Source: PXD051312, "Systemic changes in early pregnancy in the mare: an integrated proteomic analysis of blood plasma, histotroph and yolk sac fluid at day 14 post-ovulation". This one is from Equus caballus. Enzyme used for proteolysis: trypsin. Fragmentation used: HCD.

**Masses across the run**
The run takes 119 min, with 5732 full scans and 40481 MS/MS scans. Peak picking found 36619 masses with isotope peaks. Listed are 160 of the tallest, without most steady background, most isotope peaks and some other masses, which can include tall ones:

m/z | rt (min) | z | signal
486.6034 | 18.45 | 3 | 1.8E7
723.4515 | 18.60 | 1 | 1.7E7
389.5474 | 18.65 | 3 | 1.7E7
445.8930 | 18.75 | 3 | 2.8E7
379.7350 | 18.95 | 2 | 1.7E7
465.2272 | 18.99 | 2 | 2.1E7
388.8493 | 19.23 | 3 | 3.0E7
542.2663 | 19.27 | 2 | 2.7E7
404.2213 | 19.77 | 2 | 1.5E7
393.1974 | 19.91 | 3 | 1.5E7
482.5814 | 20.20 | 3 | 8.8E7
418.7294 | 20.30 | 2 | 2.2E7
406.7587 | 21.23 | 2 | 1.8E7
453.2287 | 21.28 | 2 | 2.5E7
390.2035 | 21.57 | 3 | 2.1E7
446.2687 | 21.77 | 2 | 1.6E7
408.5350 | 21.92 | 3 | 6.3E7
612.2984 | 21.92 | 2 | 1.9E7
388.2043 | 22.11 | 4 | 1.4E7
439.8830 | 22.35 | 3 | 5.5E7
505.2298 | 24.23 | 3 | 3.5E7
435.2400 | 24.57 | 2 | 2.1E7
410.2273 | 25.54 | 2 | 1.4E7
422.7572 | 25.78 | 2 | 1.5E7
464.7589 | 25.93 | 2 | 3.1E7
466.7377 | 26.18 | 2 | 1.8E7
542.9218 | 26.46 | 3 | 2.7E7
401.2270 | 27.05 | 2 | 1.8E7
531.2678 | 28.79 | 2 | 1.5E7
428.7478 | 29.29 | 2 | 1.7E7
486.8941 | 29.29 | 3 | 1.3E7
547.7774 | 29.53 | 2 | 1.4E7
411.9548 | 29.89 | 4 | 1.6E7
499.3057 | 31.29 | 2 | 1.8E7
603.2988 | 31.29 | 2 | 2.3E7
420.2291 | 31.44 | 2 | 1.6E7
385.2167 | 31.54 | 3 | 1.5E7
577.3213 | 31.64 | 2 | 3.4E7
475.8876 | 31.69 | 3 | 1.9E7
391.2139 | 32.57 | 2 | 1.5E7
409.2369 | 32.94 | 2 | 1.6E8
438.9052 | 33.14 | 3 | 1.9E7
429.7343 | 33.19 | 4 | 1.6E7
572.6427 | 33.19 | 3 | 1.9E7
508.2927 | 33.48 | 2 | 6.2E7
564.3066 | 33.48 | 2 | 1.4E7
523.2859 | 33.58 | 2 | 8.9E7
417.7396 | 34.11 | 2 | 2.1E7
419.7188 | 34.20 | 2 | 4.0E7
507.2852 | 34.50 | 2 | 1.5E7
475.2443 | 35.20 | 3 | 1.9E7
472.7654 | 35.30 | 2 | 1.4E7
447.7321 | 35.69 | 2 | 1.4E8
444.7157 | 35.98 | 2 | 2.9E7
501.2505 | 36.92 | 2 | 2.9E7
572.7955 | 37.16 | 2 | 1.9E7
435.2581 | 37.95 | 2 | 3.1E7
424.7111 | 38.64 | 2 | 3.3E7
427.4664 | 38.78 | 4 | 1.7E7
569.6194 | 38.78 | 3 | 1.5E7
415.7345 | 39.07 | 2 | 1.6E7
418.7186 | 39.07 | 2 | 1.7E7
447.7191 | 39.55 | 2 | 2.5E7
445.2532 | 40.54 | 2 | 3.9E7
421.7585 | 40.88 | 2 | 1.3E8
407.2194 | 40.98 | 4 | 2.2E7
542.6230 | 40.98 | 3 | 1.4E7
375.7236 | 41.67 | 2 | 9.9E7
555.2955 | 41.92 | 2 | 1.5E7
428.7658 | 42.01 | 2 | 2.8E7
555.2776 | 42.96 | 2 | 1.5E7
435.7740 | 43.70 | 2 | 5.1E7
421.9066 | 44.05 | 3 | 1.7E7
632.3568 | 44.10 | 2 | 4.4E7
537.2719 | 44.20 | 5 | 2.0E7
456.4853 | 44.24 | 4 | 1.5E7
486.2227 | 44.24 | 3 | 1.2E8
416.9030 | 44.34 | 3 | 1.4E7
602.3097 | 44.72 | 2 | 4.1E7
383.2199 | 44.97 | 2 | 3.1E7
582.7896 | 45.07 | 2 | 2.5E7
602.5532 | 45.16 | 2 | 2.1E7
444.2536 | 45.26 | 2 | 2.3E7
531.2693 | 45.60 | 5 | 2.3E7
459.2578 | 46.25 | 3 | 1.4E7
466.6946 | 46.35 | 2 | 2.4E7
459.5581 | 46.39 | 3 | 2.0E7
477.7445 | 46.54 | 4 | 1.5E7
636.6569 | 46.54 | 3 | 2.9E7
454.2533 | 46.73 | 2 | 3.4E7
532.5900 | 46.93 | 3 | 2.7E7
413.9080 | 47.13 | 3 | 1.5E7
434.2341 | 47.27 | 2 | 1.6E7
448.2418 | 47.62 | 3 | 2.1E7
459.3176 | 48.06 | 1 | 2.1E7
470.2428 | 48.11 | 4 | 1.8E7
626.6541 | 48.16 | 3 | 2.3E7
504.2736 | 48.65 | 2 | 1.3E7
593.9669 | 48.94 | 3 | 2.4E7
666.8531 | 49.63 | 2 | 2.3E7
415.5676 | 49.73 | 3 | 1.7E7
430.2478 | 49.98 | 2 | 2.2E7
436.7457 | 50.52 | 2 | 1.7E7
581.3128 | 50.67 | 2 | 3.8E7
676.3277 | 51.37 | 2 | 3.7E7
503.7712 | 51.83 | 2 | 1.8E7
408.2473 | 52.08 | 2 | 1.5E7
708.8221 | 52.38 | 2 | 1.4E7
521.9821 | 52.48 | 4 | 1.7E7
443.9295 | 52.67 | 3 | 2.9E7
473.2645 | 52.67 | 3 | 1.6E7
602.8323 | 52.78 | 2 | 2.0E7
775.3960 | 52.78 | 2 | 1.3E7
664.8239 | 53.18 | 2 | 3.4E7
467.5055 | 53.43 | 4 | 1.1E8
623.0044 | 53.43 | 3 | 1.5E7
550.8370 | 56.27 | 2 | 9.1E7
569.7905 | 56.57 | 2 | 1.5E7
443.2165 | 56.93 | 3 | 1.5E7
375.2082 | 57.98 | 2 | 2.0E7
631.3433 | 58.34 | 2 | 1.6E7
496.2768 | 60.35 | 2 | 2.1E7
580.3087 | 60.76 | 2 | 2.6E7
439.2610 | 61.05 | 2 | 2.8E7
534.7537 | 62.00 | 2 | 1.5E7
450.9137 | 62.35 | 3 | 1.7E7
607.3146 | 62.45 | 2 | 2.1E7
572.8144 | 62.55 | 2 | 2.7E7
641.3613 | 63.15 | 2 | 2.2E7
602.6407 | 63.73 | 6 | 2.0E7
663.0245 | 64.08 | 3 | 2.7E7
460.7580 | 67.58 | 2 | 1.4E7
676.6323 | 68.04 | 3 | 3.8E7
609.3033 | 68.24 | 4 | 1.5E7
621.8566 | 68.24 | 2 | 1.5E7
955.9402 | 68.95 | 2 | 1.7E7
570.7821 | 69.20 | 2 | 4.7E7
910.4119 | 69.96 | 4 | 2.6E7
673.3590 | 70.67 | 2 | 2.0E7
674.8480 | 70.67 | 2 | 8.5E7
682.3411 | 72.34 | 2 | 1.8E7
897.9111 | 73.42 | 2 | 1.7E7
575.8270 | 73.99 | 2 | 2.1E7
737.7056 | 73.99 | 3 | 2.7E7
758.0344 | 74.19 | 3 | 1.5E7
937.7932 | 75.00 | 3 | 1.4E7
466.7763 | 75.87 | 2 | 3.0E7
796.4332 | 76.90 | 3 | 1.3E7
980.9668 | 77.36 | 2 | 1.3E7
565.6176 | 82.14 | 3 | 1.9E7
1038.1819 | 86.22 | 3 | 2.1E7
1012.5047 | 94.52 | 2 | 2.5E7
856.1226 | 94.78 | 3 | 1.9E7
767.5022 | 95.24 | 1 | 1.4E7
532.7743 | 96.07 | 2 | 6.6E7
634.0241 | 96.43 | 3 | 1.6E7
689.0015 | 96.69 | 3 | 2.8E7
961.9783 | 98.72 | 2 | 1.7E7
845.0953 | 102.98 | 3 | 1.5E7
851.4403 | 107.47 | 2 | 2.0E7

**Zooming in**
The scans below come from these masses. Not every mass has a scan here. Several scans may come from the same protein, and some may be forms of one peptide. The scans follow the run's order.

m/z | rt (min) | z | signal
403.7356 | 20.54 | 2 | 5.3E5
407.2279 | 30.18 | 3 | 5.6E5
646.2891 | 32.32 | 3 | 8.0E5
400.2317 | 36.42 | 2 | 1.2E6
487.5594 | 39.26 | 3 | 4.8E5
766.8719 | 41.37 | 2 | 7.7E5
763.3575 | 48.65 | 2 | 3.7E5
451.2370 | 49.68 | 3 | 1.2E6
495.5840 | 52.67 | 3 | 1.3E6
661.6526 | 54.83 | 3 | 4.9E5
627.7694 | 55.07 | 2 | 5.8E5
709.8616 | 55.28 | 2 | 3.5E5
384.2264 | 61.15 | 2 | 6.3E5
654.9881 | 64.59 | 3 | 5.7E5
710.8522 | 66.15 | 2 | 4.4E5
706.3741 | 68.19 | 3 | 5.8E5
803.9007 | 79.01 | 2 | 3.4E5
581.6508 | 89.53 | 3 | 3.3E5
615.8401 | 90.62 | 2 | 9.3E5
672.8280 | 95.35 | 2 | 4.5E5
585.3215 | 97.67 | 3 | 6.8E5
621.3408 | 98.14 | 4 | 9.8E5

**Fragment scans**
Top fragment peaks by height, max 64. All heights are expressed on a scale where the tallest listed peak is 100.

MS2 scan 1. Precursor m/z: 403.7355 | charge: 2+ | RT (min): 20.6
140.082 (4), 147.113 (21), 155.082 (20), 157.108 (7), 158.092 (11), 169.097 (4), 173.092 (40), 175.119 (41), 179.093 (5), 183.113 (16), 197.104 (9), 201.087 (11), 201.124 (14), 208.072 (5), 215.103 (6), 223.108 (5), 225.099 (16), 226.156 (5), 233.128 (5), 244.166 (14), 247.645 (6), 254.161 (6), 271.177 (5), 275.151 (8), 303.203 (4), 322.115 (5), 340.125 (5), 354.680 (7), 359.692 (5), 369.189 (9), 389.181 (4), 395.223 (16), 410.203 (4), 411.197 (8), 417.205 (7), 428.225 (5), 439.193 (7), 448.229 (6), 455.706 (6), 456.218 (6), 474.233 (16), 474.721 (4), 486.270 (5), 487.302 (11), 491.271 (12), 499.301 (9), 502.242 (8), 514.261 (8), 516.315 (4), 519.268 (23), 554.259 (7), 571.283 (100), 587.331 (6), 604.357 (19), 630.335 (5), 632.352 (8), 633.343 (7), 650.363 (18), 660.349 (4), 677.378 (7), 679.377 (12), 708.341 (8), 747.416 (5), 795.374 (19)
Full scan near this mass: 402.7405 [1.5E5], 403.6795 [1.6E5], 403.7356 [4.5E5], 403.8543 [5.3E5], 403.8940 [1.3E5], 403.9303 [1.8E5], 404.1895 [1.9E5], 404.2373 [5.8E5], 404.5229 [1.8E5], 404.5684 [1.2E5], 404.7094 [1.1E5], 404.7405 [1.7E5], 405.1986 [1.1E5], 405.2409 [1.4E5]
Ion assignments: y1+ 175.12; y5+ 487.30; y6+ 650.36; b4+ 448.23; b5+ 519.27; b6+ 632.35; y1-H2O+ 157.11; y1-NH3+ 158.09; y2-NH3+ 271.18; b5-NH3+ 502.24; a5+ 491.27; a6+ 604.36; precursor-NH3++ 395.22
Peptide matches:
1. RYAGALR (confidence 0.98)
Source protein: Ubiquitin carboxyl-terminal hydrolase (USP14, A0A5F5PED6)

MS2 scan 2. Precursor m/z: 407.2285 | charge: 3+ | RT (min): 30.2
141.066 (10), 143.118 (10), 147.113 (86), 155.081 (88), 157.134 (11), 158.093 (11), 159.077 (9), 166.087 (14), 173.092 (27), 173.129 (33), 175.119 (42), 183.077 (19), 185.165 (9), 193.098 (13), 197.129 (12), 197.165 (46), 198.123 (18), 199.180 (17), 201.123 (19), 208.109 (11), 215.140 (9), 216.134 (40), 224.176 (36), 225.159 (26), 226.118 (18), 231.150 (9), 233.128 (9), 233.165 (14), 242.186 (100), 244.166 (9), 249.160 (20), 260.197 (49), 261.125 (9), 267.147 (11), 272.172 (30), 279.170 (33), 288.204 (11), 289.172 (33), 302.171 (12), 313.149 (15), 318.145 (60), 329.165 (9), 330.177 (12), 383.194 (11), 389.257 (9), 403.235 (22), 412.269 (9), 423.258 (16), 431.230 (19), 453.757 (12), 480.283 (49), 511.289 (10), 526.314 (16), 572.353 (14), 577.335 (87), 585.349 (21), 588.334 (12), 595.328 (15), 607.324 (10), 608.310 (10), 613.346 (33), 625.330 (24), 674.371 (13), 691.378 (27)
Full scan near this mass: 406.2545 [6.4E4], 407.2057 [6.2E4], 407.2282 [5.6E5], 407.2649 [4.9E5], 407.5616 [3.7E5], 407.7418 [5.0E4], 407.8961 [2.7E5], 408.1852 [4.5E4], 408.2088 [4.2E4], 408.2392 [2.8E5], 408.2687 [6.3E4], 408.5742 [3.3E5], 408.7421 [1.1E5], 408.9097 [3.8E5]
Ion assignments: y1+ 147.11; y2+ 260.20; y3+ 423.26; y4+ 480.28; y5+ 577.34; y5++ 289.17; y6+ 691.38; y8++ 453.76; y2-H2O+ 242.19; b2-H2O+ 183.08; b4-H2O+ 383.19; b5-H2O+ 511.29; b6-H2O+ 625.33; a2+ 173.09; int(PGY) 318.15; int(SKN) 330.18; int(PGYI) 431.23
Peptide matches:
1. EALSKNPGYIK (confidence 0.99)
Source protein: Prohibitin (PHB2, F6XXH8)

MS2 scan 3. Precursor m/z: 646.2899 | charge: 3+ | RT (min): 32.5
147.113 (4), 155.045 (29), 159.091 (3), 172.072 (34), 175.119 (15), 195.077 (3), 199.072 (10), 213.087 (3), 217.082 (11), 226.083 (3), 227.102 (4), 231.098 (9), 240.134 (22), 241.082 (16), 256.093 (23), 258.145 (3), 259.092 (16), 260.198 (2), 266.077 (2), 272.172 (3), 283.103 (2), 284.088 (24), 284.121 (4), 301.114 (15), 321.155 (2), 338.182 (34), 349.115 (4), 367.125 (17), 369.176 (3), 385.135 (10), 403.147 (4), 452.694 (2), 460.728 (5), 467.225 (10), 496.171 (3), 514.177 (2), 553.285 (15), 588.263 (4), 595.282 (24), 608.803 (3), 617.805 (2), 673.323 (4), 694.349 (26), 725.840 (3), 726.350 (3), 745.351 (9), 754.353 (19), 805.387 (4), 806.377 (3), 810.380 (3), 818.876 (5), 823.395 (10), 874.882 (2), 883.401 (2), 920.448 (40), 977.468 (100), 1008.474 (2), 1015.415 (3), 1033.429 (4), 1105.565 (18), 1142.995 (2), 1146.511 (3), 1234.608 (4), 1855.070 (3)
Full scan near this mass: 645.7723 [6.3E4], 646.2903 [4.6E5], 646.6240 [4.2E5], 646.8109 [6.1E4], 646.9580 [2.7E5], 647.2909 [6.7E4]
Ion assignments: y1+ 175.12; y2+ 338.18; y3+ 467.23; y4+ 595.28; y5+ 694.35; y6+ 823.40; y7+ 920.45; y7++ 460.73; y8+ 977.47; y9+ 1105.57; y9++ 553.29; y10+ 1234.61; y10++ 617.81; y12++ 725.84; y13++ 754.35; y14++ 818.88; y15++ 883.40; b2+ 172.07; b3+ 301.11; y2-NH3+ 321.16; y6-H2O+ 805.39; y10-H2O++ 608.80; y11-H2O++ 673.32; y13-H2O++ 745.35; y15-NH3++ 874.88; b2-NH3+ 155.05; b3-H2O+ 283.10; b3-NH3+ 284.09; int(SE-H2O) 199.07; int(SE) 217.08; int(PE) 227.10; int(EE-CO) 231.10; int(EK-H2O) 240.13; int(EE-H2O) 241.08; int(EK) 258.15; int(EE) 259.09; int(EEGS) 403.15
Peptide matches:
1. GNEEGSEEKGPEVQEYR (confidence 0.99)
Source protein: Palmitoyltransferase (SFN, F7CIM1)

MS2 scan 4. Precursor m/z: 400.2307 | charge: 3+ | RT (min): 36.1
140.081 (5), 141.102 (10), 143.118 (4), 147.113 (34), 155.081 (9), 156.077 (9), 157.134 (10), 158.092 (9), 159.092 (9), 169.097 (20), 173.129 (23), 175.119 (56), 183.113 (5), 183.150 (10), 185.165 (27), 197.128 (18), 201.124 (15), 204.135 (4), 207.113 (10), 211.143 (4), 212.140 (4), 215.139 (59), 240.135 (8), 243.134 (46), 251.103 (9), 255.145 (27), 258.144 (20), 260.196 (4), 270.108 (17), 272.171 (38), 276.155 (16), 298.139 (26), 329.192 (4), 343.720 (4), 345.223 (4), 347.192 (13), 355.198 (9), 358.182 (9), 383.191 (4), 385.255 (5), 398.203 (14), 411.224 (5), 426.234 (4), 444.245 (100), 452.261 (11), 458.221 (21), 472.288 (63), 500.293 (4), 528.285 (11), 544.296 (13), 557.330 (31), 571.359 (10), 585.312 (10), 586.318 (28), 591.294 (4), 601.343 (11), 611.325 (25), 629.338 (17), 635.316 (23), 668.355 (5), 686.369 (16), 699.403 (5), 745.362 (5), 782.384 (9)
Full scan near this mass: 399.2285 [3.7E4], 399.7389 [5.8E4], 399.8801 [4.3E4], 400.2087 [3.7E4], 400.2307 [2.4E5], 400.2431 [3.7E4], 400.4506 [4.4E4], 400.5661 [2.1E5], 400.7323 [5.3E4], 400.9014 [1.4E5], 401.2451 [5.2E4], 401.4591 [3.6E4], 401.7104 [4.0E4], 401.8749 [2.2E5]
Ion assignments: nothing assigned
Peptide matches: none found

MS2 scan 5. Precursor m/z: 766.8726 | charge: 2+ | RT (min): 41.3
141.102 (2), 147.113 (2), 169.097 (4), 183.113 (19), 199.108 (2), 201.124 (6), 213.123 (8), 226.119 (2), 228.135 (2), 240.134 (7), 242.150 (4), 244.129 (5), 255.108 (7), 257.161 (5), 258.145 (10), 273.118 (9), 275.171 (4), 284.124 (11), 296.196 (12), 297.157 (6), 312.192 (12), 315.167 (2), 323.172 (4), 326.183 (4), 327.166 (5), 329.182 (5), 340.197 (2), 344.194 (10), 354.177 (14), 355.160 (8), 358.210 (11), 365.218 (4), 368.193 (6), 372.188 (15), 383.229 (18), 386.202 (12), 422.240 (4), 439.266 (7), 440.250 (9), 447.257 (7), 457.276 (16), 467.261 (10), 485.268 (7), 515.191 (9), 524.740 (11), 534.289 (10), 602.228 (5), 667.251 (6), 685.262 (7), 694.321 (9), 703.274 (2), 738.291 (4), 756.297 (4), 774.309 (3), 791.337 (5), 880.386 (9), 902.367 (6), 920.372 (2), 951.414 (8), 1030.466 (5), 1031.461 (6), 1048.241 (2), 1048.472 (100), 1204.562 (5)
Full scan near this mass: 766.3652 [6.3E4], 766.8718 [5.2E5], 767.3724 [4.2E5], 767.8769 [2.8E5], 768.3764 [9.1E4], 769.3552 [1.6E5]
Ion assignments: y1+ 147.11; y2+ 275.17; y4+ 447.26; y5+ 534.29; y6+ 694.32; y8+ 880.39; y9+ 951.41; y10+ 1048.47; y10++ 524.74; y12+ 1204.56; b3+ 242.15; b4+ 329.18; b5+ 386.20; b6+ 485.27; y2-H2O+ 257.16; y2-NH3+ 258.15; y10-H2O+ 1030.47; b5-H2O+ 368.19; b6-H2O+ 467.26; a5+ 358.21; a6+ 457.28; int(PA-CO) 141.10; int(PA) 169.10; int(LS-H2O) 183.11; int(LS) 201.12; int(SGV-H2O) 226.12; int(SGV) 244.13; int(PAD) 284.12; int(GLSG) 315.17; int(PADA) 355.16; int(PADAC[Carbamidomethyl]) 515.19; int(PADAC[Carbamidomethyl]S) 602.23; y10-H2O+ isotope 1031.46
Peptide matches:
1. AGLSGVPADAC[Carbamidomethyl]STAQK (confidence 0.99)
Source protein: N-acylneuraminate cytidylyltransferase (A0A3Q2LQ12)

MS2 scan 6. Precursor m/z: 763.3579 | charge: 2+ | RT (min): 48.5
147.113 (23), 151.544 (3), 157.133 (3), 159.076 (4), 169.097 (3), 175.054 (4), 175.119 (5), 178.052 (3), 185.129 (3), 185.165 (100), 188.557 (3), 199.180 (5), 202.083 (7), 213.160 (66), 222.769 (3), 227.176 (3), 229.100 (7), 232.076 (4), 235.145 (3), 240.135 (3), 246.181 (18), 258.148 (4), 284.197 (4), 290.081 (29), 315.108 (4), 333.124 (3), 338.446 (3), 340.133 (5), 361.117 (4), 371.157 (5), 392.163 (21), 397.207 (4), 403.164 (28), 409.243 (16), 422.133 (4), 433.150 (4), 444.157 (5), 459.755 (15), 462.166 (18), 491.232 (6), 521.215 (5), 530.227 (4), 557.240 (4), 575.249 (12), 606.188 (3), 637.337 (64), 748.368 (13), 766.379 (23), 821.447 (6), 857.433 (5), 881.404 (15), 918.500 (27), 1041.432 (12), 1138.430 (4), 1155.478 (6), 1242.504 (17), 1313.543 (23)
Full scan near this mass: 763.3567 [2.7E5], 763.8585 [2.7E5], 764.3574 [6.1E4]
Ion assignments: nothing assigned
Peptide matches: no reliable match

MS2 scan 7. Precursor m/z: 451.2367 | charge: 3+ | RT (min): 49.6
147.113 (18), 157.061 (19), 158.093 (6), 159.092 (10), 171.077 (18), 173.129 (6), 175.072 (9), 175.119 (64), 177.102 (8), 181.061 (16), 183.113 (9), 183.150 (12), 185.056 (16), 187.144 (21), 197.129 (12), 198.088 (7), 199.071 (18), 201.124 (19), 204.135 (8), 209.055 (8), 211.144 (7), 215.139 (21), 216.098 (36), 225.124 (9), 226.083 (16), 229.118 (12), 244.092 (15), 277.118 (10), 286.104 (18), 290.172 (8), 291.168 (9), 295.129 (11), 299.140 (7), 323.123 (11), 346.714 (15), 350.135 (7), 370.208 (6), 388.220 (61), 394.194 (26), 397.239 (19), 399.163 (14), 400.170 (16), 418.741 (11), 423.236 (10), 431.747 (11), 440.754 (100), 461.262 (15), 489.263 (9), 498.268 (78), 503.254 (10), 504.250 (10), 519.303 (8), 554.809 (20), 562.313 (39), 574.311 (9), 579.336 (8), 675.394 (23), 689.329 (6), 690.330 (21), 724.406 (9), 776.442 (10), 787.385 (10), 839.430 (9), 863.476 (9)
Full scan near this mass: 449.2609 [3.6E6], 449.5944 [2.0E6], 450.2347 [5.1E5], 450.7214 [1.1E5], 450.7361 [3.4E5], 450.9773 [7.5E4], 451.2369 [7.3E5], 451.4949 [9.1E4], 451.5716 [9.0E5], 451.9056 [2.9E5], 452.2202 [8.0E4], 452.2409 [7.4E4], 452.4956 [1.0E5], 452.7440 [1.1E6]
Ion assignments: y1+ 175.12; y4+ 579.34; y4++ 290.17; y5++ 346.71; y6++ 397.24; y7++ 440.75; y8++ 498.27; y9++ 554.81; y9+++ 370.21; b2+ 244.09; y1-NH3+ 158.09; y3-NH3+ 461.26; y4-NH3+ 562.31; y5-NH3+ 675.39; y6-NH3+ 776.44; y7-NH3+ 863.48; y7-H2O++ 431.75; y8-H2O++ 489.26; b2-H2O+ 226.08; a2+ 216.10; int(TL-CO) 187.14; int(TL-H2O) 197.13; int(ID-CO) 201.12; int(TL) 215.14; int(ID) 229.12
Peptide matches:
1. NEIDSTLTFRR (confidence 0.99)
Source protein: Succinate dehydrogenase [ubiquinone] iron-sulfur subunit, mitochondrial (SDHB, A0A9L0SBP9)

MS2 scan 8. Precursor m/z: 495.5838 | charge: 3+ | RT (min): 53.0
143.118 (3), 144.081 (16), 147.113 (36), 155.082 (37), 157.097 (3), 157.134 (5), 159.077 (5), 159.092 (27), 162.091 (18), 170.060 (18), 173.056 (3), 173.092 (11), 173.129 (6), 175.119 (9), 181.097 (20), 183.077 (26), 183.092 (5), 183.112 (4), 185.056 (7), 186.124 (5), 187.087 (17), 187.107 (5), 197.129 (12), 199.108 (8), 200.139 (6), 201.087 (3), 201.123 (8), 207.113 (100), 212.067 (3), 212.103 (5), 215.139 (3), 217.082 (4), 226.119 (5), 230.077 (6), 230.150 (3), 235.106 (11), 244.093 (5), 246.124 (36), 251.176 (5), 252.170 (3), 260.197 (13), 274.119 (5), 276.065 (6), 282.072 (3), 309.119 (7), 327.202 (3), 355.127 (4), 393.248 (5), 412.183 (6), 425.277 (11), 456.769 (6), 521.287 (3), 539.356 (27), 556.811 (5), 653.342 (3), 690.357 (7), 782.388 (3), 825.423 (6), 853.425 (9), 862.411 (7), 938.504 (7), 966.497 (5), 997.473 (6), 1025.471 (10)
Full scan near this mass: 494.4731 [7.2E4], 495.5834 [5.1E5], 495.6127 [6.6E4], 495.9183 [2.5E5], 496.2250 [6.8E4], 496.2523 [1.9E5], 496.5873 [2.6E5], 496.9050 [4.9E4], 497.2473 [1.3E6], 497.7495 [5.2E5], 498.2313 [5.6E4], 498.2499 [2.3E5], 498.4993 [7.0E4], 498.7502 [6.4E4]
Ion assignments: y1+ 147.11; y2+ 260.20; y7++ 456.77; y8++ 521.29; y9++ 556.81; b2+ 201.09; b2-H2O+ 183.08; b4-H2O+ 355.13; a2+ 173.09
Peptide matches:
1. EAGDAESRVFYLK (confidence 0.99)
Source protein: Palmitoyltransferase (SFN, F7CIM1)

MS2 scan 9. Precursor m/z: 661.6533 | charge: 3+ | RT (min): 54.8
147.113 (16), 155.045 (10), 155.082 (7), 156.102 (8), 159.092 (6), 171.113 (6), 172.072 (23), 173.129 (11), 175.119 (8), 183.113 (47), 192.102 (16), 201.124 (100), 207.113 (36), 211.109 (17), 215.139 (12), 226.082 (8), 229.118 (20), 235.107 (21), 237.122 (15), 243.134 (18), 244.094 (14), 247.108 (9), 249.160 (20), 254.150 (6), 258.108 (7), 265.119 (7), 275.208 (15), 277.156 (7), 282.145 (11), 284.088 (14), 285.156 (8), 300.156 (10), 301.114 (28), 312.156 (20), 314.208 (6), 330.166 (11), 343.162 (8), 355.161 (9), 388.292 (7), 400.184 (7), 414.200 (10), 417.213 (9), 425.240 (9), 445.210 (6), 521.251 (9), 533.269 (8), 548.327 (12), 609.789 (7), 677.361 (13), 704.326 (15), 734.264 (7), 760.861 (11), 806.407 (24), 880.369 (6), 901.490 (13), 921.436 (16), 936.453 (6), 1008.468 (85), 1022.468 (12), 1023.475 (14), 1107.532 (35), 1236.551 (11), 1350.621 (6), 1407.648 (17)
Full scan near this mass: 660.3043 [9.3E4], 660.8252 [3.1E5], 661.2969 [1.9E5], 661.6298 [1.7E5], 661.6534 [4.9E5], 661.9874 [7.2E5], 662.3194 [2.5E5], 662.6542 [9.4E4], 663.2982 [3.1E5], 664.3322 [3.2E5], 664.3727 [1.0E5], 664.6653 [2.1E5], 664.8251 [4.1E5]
Ion assignments: y1+ 147.11; y2+ 275.21; y3+ 388.29; y4+ 548.33; y5+ 677.36; y6+ 806.41; y7+ 921.44; y8+ 1008.47; y9+ 1107.53; y11+ 1350.62; y12+ 1407.65; y12++ 704.33; y13++ 760.86; b2+ 229.12; b3+ 300.16; y10-H2O++ 609.79; b2-H2O+ 211.11; b3-H2O+ 282.15; b4-H2O+ 445.21; a2+ 201.12; int(VA) 171.11; int(GN) 172.07; int(AY-CO) 207.11; int(NE-H2O) 226.08; int(AY) 235.11; int(NE) 244.09; int(YL-CO) 249.16; int(YL) 277.16; int(LGN) 285.16; int(GNE) 301.11; int(NEV) 343.16; int(GNEV) 400.18; int(LGNE) 414.20
Peptide matches:
1. EVAYLGNEVSDEEC[Carbamidomethyl]LKK (confidence 0.99)
Source protein: N-acylneuraminate cytidylyltransferase (A0A3Q2LQ12)

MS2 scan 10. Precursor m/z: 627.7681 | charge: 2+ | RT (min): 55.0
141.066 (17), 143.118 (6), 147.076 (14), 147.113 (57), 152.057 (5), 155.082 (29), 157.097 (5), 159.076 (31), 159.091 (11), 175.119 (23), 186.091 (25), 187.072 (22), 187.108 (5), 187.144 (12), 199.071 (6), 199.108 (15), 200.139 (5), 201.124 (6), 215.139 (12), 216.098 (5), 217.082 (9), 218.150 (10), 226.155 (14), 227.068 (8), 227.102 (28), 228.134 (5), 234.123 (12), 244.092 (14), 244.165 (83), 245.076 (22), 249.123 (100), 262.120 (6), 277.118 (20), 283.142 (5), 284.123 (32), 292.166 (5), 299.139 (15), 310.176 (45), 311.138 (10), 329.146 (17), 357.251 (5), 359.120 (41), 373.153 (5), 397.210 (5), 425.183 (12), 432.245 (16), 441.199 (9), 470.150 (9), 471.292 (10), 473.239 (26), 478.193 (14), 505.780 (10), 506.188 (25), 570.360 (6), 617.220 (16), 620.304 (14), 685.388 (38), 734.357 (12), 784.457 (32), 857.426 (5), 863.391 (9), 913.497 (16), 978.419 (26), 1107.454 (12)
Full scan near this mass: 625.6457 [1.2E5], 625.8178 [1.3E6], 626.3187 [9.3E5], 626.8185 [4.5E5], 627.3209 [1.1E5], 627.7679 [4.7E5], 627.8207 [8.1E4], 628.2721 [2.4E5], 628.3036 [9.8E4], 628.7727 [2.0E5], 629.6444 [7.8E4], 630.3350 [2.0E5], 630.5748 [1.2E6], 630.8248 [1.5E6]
Ion assignments: y1+ 147.11; y2+ 310.18; y3+ 473.24; y4+ 620.30; y5+ 734.36; y6+ 863.39; y7+ 978.42; y8+ 1107.45; b2+ 277.12; y2-H2O+ 292.17; b5-H2O+ 617.22; a2+ 249.12; int(DEN) 359.12; int(NFY) 425.18; int(DENF) 506.19
Peptide matches:
1. FEDENFYYK (confidence 0.99)
Source protein: Peptidyl-prolyl cis-trans isomerase D (PPID, F7DFM9)
Likely co-fragmented peptide: GEGPEVDVNLPK, charge 2, m/z 627.32; its peaks: b2+ 187.07; b3+ 244.09; y2+ 244.17; y3+ 357.25; y4+ 471.29; y5+ 570.36; y6+ 685.39; y7+ 784.46; y8+ 913.50

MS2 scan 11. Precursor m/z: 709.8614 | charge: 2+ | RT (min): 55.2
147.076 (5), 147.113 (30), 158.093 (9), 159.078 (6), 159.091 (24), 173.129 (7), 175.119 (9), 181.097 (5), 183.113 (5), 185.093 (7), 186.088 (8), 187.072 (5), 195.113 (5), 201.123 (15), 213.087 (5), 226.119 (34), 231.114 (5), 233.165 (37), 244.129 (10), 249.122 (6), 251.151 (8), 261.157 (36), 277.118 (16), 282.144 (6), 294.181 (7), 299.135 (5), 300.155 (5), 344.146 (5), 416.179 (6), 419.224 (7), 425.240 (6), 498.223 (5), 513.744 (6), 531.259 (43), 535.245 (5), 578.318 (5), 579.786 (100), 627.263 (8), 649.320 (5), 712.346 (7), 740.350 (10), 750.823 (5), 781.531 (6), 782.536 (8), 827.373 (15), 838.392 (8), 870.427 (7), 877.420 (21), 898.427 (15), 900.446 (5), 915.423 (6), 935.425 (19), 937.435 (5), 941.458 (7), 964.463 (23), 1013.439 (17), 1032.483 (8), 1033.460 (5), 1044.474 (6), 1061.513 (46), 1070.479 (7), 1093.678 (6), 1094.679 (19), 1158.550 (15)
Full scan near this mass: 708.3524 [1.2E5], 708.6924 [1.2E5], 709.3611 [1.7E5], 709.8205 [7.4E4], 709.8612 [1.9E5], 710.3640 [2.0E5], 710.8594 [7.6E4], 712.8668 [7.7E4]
Ion assignments: y1+ 147.11; y4+ 419.22; y8+ 877.42; y9+ 964.46; y10+ 1061.51; y10++ 531.26; y11++ 579.79; b2+ 261.16; b11+ 1158.55; y2-NH3+ 244.13; y10-NH3+ 1044.47; b7-H2O+ 740.35; a2+ 233.17; int(AN-CO) 158.09; int(SA) 159.08; int(LS-CO) 173.13; int(LS-H2O) 183.11; int(PS) 185.09; int(AN) 186.09; int(PP) 195.11; int(LS) 201.12; int(PPS) 282.14; int(PPSSEE) 627.26
Peptide matches:
1. LFPPSSEELSANK (confidence 0.99)
Source protein: Immmunoglobulin lambda light chain variable region (IGL, A0A0A1E6B6)

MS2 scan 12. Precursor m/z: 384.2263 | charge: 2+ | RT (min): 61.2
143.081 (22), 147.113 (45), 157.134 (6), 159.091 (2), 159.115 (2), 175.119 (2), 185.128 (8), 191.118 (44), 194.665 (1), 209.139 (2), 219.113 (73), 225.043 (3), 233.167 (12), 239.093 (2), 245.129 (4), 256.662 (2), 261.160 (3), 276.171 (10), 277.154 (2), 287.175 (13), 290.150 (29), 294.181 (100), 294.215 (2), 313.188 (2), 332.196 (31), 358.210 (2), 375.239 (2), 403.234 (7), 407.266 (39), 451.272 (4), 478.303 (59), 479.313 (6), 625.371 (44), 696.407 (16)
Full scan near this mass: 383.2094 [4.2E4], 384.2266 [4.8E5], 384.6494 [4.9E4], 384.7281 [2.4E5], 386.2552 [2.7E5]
Ion assignments: y1+ 147.11; y2+ 294.18; y3+ 407.27; y4+ 478.30; y5+ 625.37; y5++ 313.19; y6+ 696.41; b2+ 143.08; b3+ 290.15; y2-H2O+ 276.17; y2-NH3+ 277.15; int(AL-CO) 157.13; int(AL) 185.13; int(AF-CO) 191.12; int(AF) 219.11; int(LF-CO) 233.17; int(LF) 261.16; int(FAL) 332.20; int(AFAL) 403.23
Peptide matches:
1. AAFALFK (confidence 0.99)
Source protein: Steroid 17-alpha-hydroxylase/17,20 lyase (CYP17A1, Q95328)

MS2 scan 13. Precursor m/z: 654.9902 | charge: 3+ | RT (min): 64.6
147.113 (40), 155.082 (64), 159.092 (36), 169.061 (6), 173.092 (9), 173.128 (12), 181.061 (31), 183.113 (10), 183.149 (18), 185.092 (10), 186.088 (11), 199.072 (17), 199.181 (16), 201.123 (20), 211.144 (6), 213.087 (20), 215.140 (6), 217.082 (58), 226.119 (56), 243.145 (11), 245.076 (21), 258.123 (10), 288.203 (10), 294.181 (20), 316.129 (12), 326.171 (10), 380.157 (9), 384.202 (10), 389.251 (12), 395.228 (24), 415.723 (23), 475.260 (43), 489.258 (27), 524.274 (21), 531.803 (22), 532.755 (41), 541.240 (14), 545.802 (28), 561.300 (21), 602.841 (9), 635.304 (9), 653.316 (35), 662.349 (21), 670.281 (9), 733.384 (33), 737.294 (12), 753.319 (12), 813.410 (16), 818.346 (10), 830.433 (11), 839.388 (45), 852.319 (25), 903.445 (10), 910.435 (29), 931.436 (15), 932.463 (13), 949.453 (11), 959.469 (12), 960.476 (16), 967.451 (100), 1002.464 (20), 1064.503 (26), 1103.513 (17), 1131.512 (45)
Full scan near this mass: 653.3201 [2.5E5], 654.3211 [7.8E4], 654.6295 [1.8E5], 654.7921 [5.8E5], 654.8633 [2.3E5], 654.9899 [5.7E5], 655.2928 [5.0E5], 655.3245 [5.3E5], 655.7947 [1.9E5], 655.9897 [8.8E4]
Ion assignments: y1+ 147.11; y3+ 389.25; y5+ 561.30; y6+ 662.35; y7+ 733.38; b6+ 818.35; b7+ 931.44; b8+ 1002.46; b9+ 1131.51; a9+ 1103.51
Peptide matches:
1. GDYYRYLAEVATGDNKK (confidence 0.99)
Source protein: Palmitoyltransferase (SFN, F7CIM1)
Likely co-fragmented peptide: DEPGAWEETFK, charge 2, m/z 654.79; its peaks: b2+ 245.08; y2+ 294.18; y3+ 395.23; y4+ 524.27; y5+ 653.32; y7+ 910.44; y8+ 967.45; y9+ 1064.50

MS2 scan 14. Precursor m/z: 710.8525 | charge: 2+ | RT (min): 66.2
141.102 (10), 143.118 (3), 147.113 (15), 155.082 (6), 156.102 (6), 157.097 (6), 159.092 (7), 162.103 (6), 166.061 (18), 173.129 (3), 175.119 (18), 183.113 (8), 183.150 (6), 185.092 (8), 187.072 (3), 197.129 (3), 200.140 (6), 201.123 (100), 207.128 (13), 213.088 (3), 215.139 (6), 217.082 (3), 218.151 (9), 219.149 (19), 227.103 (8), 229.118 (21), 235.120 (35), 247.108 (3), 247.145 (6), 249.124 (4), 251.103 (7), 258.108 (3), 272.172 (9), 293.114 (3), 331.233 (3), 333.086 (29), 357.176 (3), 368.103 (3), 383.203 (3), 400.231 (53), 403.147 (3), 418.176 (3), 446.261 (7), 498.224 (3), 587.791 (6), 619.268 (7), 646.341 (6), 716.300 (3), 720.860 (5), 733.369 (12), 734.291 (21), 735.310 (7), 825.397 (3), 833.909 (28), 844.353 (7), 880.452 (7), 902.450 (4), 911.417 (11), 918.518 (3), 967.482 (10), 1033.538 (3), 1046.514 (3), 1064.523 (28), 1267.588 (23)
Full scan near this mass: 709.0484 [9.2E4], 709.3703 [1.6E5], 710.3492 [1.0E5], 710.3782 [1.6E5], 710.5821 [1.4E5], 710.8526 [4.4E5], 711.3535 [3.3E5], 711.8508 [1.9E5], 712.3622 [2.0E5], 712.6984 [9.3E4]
Ion assignments: y1+ 147.11; y2+ 218.15; y3+ 331.23; y4+ 446.26; y6+ 646.34; y7+ 733.37; y8+ 880.45; y9+ 967.48; y10+ 1064.52; b2+ 229.12; b3+ 357.18; y2-H2O+ 200.14; y10-H2O+ 1046.51; y11-H2O++ 587.79; a2+ 201.12; int(SAED) 403.15; int(PSFSAE) 619.27
Peptide matches:
1. DIQPSFSAEDIAK (confidence 0.99)
Source protein: DNA replication licensing factor MCM3 (MCM3, F6VAG4)

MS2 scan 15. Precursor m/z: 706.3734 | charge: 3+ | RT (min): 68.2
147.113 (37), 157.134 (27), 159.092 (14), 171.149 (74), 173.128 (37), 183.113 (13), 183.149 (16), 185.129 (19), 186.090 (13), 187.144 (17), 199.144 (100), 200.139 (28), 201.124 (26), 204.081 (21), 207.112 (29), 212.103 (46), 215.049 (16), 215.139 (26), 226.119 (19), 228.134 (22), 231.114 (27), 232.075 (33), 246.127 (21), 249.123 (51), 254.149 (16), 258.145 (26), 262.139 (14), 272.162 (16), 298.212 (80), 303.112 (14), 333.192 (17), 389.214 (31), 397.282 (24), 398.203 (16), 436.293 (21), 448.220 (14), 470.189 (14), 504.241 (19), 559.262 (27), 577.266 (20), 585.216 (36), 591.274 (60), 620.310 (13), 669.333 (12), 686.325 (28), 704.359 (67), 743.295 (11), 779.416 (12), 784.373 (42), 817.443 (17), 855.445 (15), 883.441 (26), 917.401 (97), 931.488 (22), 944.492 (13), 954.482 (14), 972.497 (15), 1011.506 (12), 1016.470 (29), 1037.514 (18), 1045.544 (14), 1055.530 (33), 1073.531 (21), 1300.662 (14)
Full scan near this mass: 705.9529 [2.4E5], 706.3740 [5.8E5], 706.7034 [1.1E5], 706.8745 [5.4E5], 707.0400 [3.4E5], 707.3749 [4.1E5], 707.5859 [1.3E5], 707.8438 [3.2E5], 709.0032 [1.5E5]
Ion assignments: y1+ 147.11; y3+ 389.21; y4+ 504.24; y5+ 591.27; y6+ 704.36; y7+ 817.44; y8+ 931.49; b5+ 577.27; b9+ 972.50; b10+ 1073.53; b12+ 1300.66; y2-NH3+ 258.15; b5-H2O+ 559.26; b7-H2O+ 784.37; b8-H2O+ 883.44; b9-H2O+ 954.48; b10-H2O+ 1055.53; a2+ 249.12; a9+ 944.49; a10+ 1045.54; int(VAT-H2O) 254.15; int(VAT) 272.16
Peptide matches:
1. EFSGRPQVATLNILSDNQK (confidence 0.99)
Source protein: Steroid 17-alpha-hydroxylase/17,20 lyase (CYP17A1, Q95328)
Likely co-fragmented peptide: VVVVVPNEEDWK, charge 2, m/z 706.87; its peaks: b2+ 199.14; b3+ 298.21; y2+ 333.19; b4+ 397.28; y3+ 448.22; y7+ 917.40; y8+ 1016.47

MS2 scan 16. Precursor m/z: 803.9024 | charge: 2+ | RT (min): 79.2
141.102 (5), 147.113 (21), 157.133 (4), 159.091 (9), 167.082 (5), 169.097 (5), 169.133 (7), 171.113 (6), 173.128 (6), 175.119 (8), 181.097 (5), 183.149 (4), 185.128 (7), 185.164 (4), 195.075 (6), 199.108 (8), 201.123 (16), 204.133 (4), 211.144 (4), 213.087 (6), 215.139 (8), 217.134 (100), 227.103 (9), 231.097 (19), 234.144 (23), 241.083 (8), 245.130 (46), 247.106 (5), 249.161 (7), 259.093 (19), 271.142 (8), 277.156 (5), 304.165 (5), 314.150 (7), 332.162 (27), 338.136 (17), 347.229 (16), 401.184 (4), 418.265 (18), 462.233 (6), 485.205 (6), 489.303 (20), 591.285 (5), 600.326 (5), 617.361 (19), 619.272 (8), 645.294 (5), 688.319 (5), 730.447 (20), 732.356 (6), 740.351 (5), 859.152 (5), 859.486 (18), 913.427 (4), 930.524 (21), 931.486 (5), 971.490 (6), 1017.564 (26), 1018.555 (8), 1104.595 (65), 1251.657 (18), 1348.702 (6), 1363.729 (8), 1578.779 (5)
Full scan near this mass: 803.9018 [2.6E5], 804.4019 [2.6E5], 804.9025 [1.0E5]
Ion assignments: y1+ 147.11; y2+ 234.14; y3+ 347.23; y4+ 418.27; y5+ 489.30; y6+ 617.36; y7+ 730.45; y8+ 859.49; y9+ 930.52; y10+ 1017.56; y11+ 1104.60; y12+ 1251.66; y13+ 1348.70; b2+ 259.09; b2-H2O+ 241.08; b3-H2O+ 338.14; b4-H2O+ 485.21; a2+ 231.10; int(AL-CO) 157.13; int(LS-CO) 173.13; int(AL) 185.13; int(EP-CO) 199.11; int(LS) 201.12; int(PF-CO) 217.13; int(EP) 227.10; int(PF) 245.13; int(QAA) 271.14; int(PFS-H2O) 314.15; int(PFS) 332.16; int(PFSSAE) 619.27
Peptide matches:
1. EEPFSSAEIQAALSK (confidence 0.99)
Source protein: DNA replication licensing factor MCM3 (MCM3, F6VAG4)

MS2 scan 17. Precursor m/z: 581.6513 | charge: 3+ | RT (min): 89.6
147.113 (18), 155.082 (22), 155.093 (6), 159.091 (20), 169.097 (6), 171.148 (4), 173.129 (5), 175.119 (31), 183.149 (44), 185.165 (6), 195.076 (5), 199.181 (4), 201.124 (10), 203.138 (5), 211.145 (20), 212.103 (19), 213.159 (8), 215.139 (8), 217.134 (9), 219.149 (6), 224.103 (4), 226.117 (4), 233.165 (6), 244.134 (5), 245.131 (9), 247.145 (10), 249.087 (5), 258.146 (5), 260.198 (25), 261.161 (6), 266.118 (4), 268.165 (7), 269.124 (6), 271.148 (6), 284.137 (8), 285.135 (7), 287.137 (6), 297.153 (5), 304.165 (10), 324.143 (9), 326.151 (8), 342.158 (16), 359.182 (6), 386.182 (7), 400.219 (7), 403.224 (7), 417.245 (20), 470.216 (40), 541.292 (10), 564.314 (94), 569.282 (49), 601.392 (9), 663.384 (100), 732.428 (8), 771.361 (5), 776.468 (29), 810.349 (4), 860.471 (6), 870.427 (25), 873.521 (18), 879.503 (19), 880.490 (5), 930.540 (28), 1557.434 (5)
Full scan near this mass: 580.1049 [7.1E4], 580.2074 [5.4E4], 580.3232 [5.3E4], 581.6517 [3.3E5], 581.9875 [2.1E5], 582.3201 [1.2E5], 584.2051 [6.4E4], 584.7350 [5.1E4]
Ion assignments: y1+ 175.12; y2+ 304.17; y3+ 417.25; y4+ 564.31; y5+ 663.38; y6+ 776.47; y7+ 873.52; y8+ 930.54; b3+ 342.16; b4+ 470.22; b5+ 569.28; b8+ 870.43; y2-NH3+ 287.14; y3-NH3+ 400.22; b3-H2O+ 324.14; a5+ 541.29; int(GP) 155.08; int(PI-CO) 183.15; int(IV-CO) 185.17; int(PI) 211.15; int(IV) 213.16; int(PF-CO) 217.13; int(VF-CO) 219.15; int(FI-CO) 233.17; int(PF) 245.13; int(VF) 247.15; int(FI) 261.16; int(GPI) 268.17; int(FH) 285.14
Peptide matches:
1. GFHQVPFGPIVFIER (confidence 0.99)
Source protein: Glutamine--tRNA ligase (QARS1, F6WN90)

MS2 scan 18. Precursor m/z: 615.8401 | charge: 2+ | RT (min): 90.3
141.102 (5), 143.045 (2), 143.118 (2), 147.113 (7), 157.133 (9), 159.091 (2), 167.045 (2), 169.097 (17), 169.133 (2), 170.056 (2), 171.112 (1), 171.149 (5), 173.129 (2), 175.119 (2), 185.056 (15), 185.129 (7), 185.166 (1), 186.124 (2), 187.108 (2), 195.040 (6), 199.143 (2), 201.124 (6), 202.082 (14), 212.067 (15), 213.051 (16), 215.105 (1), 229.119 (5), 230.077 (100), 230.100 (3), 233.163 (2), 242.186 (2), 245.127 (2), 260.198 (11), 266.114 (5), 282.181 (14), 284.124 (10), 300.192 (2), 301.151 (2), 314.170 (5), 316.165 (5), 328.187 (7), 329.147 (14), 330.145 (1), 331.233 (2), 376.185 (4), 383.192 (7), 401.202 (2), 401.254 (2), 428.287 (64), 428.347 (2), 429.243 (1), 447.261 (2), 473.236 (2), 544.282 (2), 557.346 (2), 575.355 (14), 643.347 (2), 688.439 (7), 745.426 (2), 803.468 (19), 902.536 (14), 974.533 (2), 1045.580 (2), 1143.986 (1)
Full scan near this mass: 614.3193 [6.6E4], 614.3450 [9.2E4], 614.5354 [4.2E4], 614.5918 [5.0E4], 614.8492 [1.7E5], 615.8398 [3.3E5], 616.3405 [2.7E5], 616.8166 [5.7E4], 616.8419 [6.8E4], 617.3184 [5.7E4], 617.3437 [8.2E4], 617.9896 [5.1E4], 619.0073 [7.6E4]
Ion assignments: y1+ 147.11; y2+ 260.20; y3+ 331.23; y4+ 428.29; y5+ 575.36; y6+ 688.44; y7+ 803.47; y8+ 902.54; b2+ 230.08; b3+ 329.15; y2-H2O+ 242.19; b2-H2O+ 212.07; b2-NH3+ 213.05; a2+ 202.08; a3+ 301.15; int(PA-CO) 141.10; int(AL-CO) 157.13; int(PA) 169.10; int(VV-CO) 171.15; int(AL) 185.13; int(VD-CO) 187.11; int(VV) 199.14; int(DI-CO) 201.12; int(VD) 215.11; int(DI) 229.12; int(FP) 245.13; int(PAL) 282.18; int(VVD) 314.17; int(FPA) 316.17; int(VDI) 328.19; int(DIF) 376.19; int(DIFP) 473.24
Peptide matches:
1. DNVVDIFPALK (confidence 0.99)
Source protein: Steroid 17-alpha-hydroxylase/17,20 lyase (CYP17A1, Q95328)

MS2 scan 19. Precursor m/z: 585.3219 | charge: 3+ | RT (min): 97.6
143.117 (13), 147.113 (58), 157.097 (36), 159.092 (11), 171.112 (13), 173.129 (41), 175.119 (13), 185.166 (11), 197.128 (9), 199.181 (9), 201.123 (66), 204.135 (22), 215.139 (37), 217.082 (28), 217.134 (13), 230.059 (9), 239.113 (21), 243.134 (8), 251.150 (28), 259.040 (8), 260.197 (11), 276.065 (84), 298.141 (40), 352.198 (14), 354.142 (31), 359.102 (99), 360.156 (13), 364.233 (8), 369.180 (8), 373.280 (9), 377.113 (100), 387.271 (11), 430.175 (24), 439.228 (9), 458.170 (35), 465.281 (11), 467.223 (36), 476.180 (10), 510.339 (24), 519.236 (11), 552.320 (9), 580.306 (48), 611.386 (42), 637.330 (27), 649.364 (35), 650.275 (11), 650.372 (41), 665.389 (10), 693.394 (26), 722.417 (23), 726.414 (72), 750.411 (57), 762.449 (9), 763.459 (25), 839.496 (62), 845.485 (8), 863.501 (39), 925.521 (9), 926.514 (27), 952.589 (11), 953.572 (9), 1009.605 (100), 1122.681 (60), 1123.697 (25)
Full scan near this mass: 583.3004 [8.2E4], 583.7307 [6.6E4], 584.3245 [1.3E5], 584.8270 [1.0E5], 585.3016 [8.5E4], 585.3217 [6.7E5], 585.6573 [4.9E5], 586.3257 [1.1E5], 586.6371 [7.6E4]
Ion assignments: y1+ 147.11; y2+ 260.20; y3+ 373.28; y4+ 510.34; y5+ 611.39; y6+ 726.41; y7+ 839.50; y8+ 952.59; y9+ 1009.61; y10+ 1122.68; b2+ 157.10; int(THL) 352.20; int(DTH) 354.14; int(C[Carbamidomethyl]DT-H2O) 359.10; int(HLI) 364.23; int(C[Carbamidomethyl]DT) 377.11; int(THLI) 465.28; int(LDTH) 467.22; int(VC[Carbamidomethyl]DT) 476.18
Peptide matches:
1. GVC[Carbamidomethyl]DTVLGLLDTHLIK (confidence 0.99)
Source protein: Palmitoyltransferase (SFN, F7CIM1)

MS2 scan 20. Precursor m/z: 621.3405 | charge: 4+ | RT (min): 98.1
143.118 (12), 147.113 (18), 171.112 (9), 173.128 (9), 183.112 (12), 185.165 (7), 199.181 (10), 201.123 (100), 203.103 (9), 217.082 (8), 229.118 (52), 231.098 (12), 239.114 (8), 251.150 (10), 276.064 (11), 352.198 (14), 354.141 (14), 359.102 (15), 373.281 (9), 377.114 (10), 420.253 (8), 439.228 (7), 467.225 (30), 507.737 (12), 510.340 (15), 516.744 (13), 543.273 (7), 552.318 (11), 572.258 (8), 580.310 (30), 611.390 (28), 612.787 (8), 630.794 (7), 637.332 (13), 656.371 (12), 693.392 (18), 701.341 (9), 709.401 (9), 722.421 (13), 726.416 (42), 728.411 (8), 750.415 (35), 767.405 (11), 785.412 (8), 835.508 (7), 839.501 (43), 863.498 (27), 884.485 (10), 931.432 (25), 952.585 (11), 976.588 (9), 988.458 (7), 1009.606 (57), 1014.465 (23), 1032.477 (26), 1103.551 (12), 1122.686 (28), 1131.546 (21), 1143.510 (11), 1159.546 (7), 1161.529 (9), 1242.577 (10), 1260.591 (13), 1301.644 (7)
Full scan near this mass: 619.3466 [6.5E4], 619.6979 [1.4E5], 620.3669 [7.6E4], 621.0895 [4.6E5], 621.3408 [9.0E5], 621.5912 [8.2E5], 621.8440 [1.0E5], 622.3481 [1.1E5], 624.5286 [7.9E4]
Ion assignments: y1+ 147.11; y3+ 373.28; y4+ 510.34; y5+ 611.39; y6+ 726.42; y7+ 839.50; y7++ 420.25; y8+ 952.59; y9+ 1009.61; y10+ 1122.69; b2+ 229.12; b7+ 785.41; b8+ 884.49; b10+ 1159.55; b11+ 1260.59; b11++ 630.79; b7-H2O+ 767.41; b11-H2O+ 1242.58; a2+ 201.12; a10+ 1131.55; int(LG-CO) 143.12; int(LG) 171.11; int(ET-CO) 203.10; int(DT) 217.08; int(ET) 231.10; int(TH) 239.11; int(HL) 251.15; int(C[Carbamidomethyl]D) 276.06; int(THL) 352.20; int(DTH) 354.14; int(C[Carbamidomethyl]DT-H2O) 359.10; int(C[Carbamidomethyl]DT) 377.11; int(LDTH) 467.23
Peptide matches:
1. VETELRGVC[Carbamidomethyl]DTVLGLLDTHLIK selected as M+1 (confidence 0.99)
Source protein: Palmitoyltransferase (SFN, F7CIM1)

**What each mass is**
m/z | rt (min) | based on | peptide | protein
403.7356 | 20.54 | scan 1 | RYAGALR | USP14
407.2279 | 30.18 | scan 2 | EALSKNPGYIK | PHB2
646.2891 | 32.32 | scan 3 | GNEEGSEEKGPEVQEYR | SFN
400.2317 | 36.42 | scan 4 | unknown | -
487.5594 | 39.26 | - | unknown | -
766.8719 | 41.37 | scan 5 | AGLSGVPADAC[Carbamidomethyl]STAQK | N-acylneuraminate cytidylyltransferase (A0A3Q2LQ12)
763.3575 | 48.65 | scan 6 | unknown | -
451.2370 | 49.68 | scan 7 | NEIDSTLTFRR | SDHB
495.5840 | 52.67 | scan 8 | EAGDAESRVFYLK | SFN
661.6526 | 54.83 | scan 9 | EVAYLGNEVSDEEC[Carbamidomethyl]LKK | N-acylneuraminate cytidylyltransferase (A0A3Q2LQ12)
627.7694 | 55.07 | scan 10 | FEDENFYYK | PPID
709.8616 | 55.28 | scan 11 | LFPPSSEELSANK | IGL
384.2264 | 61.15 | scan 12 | AAFALFK | CYP17A1
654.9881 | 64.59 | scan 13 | GDYYRYLAEVATGDNKK | SFN
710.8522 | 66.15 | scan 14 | DIQPSFSAEDIAK | MCM3
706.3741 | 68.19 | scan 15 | EFSGRPQVATLNILSDNQK | CYP17A1
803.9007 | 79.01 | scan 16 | EEPFSSAEIQAALSK | MCM3
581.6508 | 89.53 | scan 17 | GFHQVPFGPIVFIER | QARS1
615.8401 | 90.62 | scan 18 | DNVVDIFPALK | CYP17A1
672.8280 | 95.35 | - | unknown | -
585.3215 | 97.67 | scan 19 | GVC[Carbamidomethyl]DTVLGLLDTHLIK | SFN
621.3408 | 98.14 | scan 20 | VETELRGVC[Carbamidomethyl]DTVLGLLDTHLIK selected as M+1 | SFN

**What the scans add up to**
- Scans 3, 8, 13, 19 and 20: 5 peptides of Palmitoyltransferase (SFN, F7CIM1). These scans cover residues 307-323, 326-360 and 363-379 of its 486 residues.
- Scans 5 and 9: 2 peptides of N-acylneuraminate cytidylyltransferase (A0A3Q2LQ12). These scans cover residues 388-420 of its 455 residues.
- Scans 12, 15 and 18: 3 peptides of Steroid 17-alpha-hydroxylase/17,20 lyase (CYP17A1, Q95328). These scans cover residues 92-110, 130-136 and 212-222 of its 508 residues.
- Scans 14 and 16: 2 peptides of DNA replication licensing factor MCM3 (MCM3, F6VAG4). These scans cover residues 271-283 and 790-804 of its 821 residues.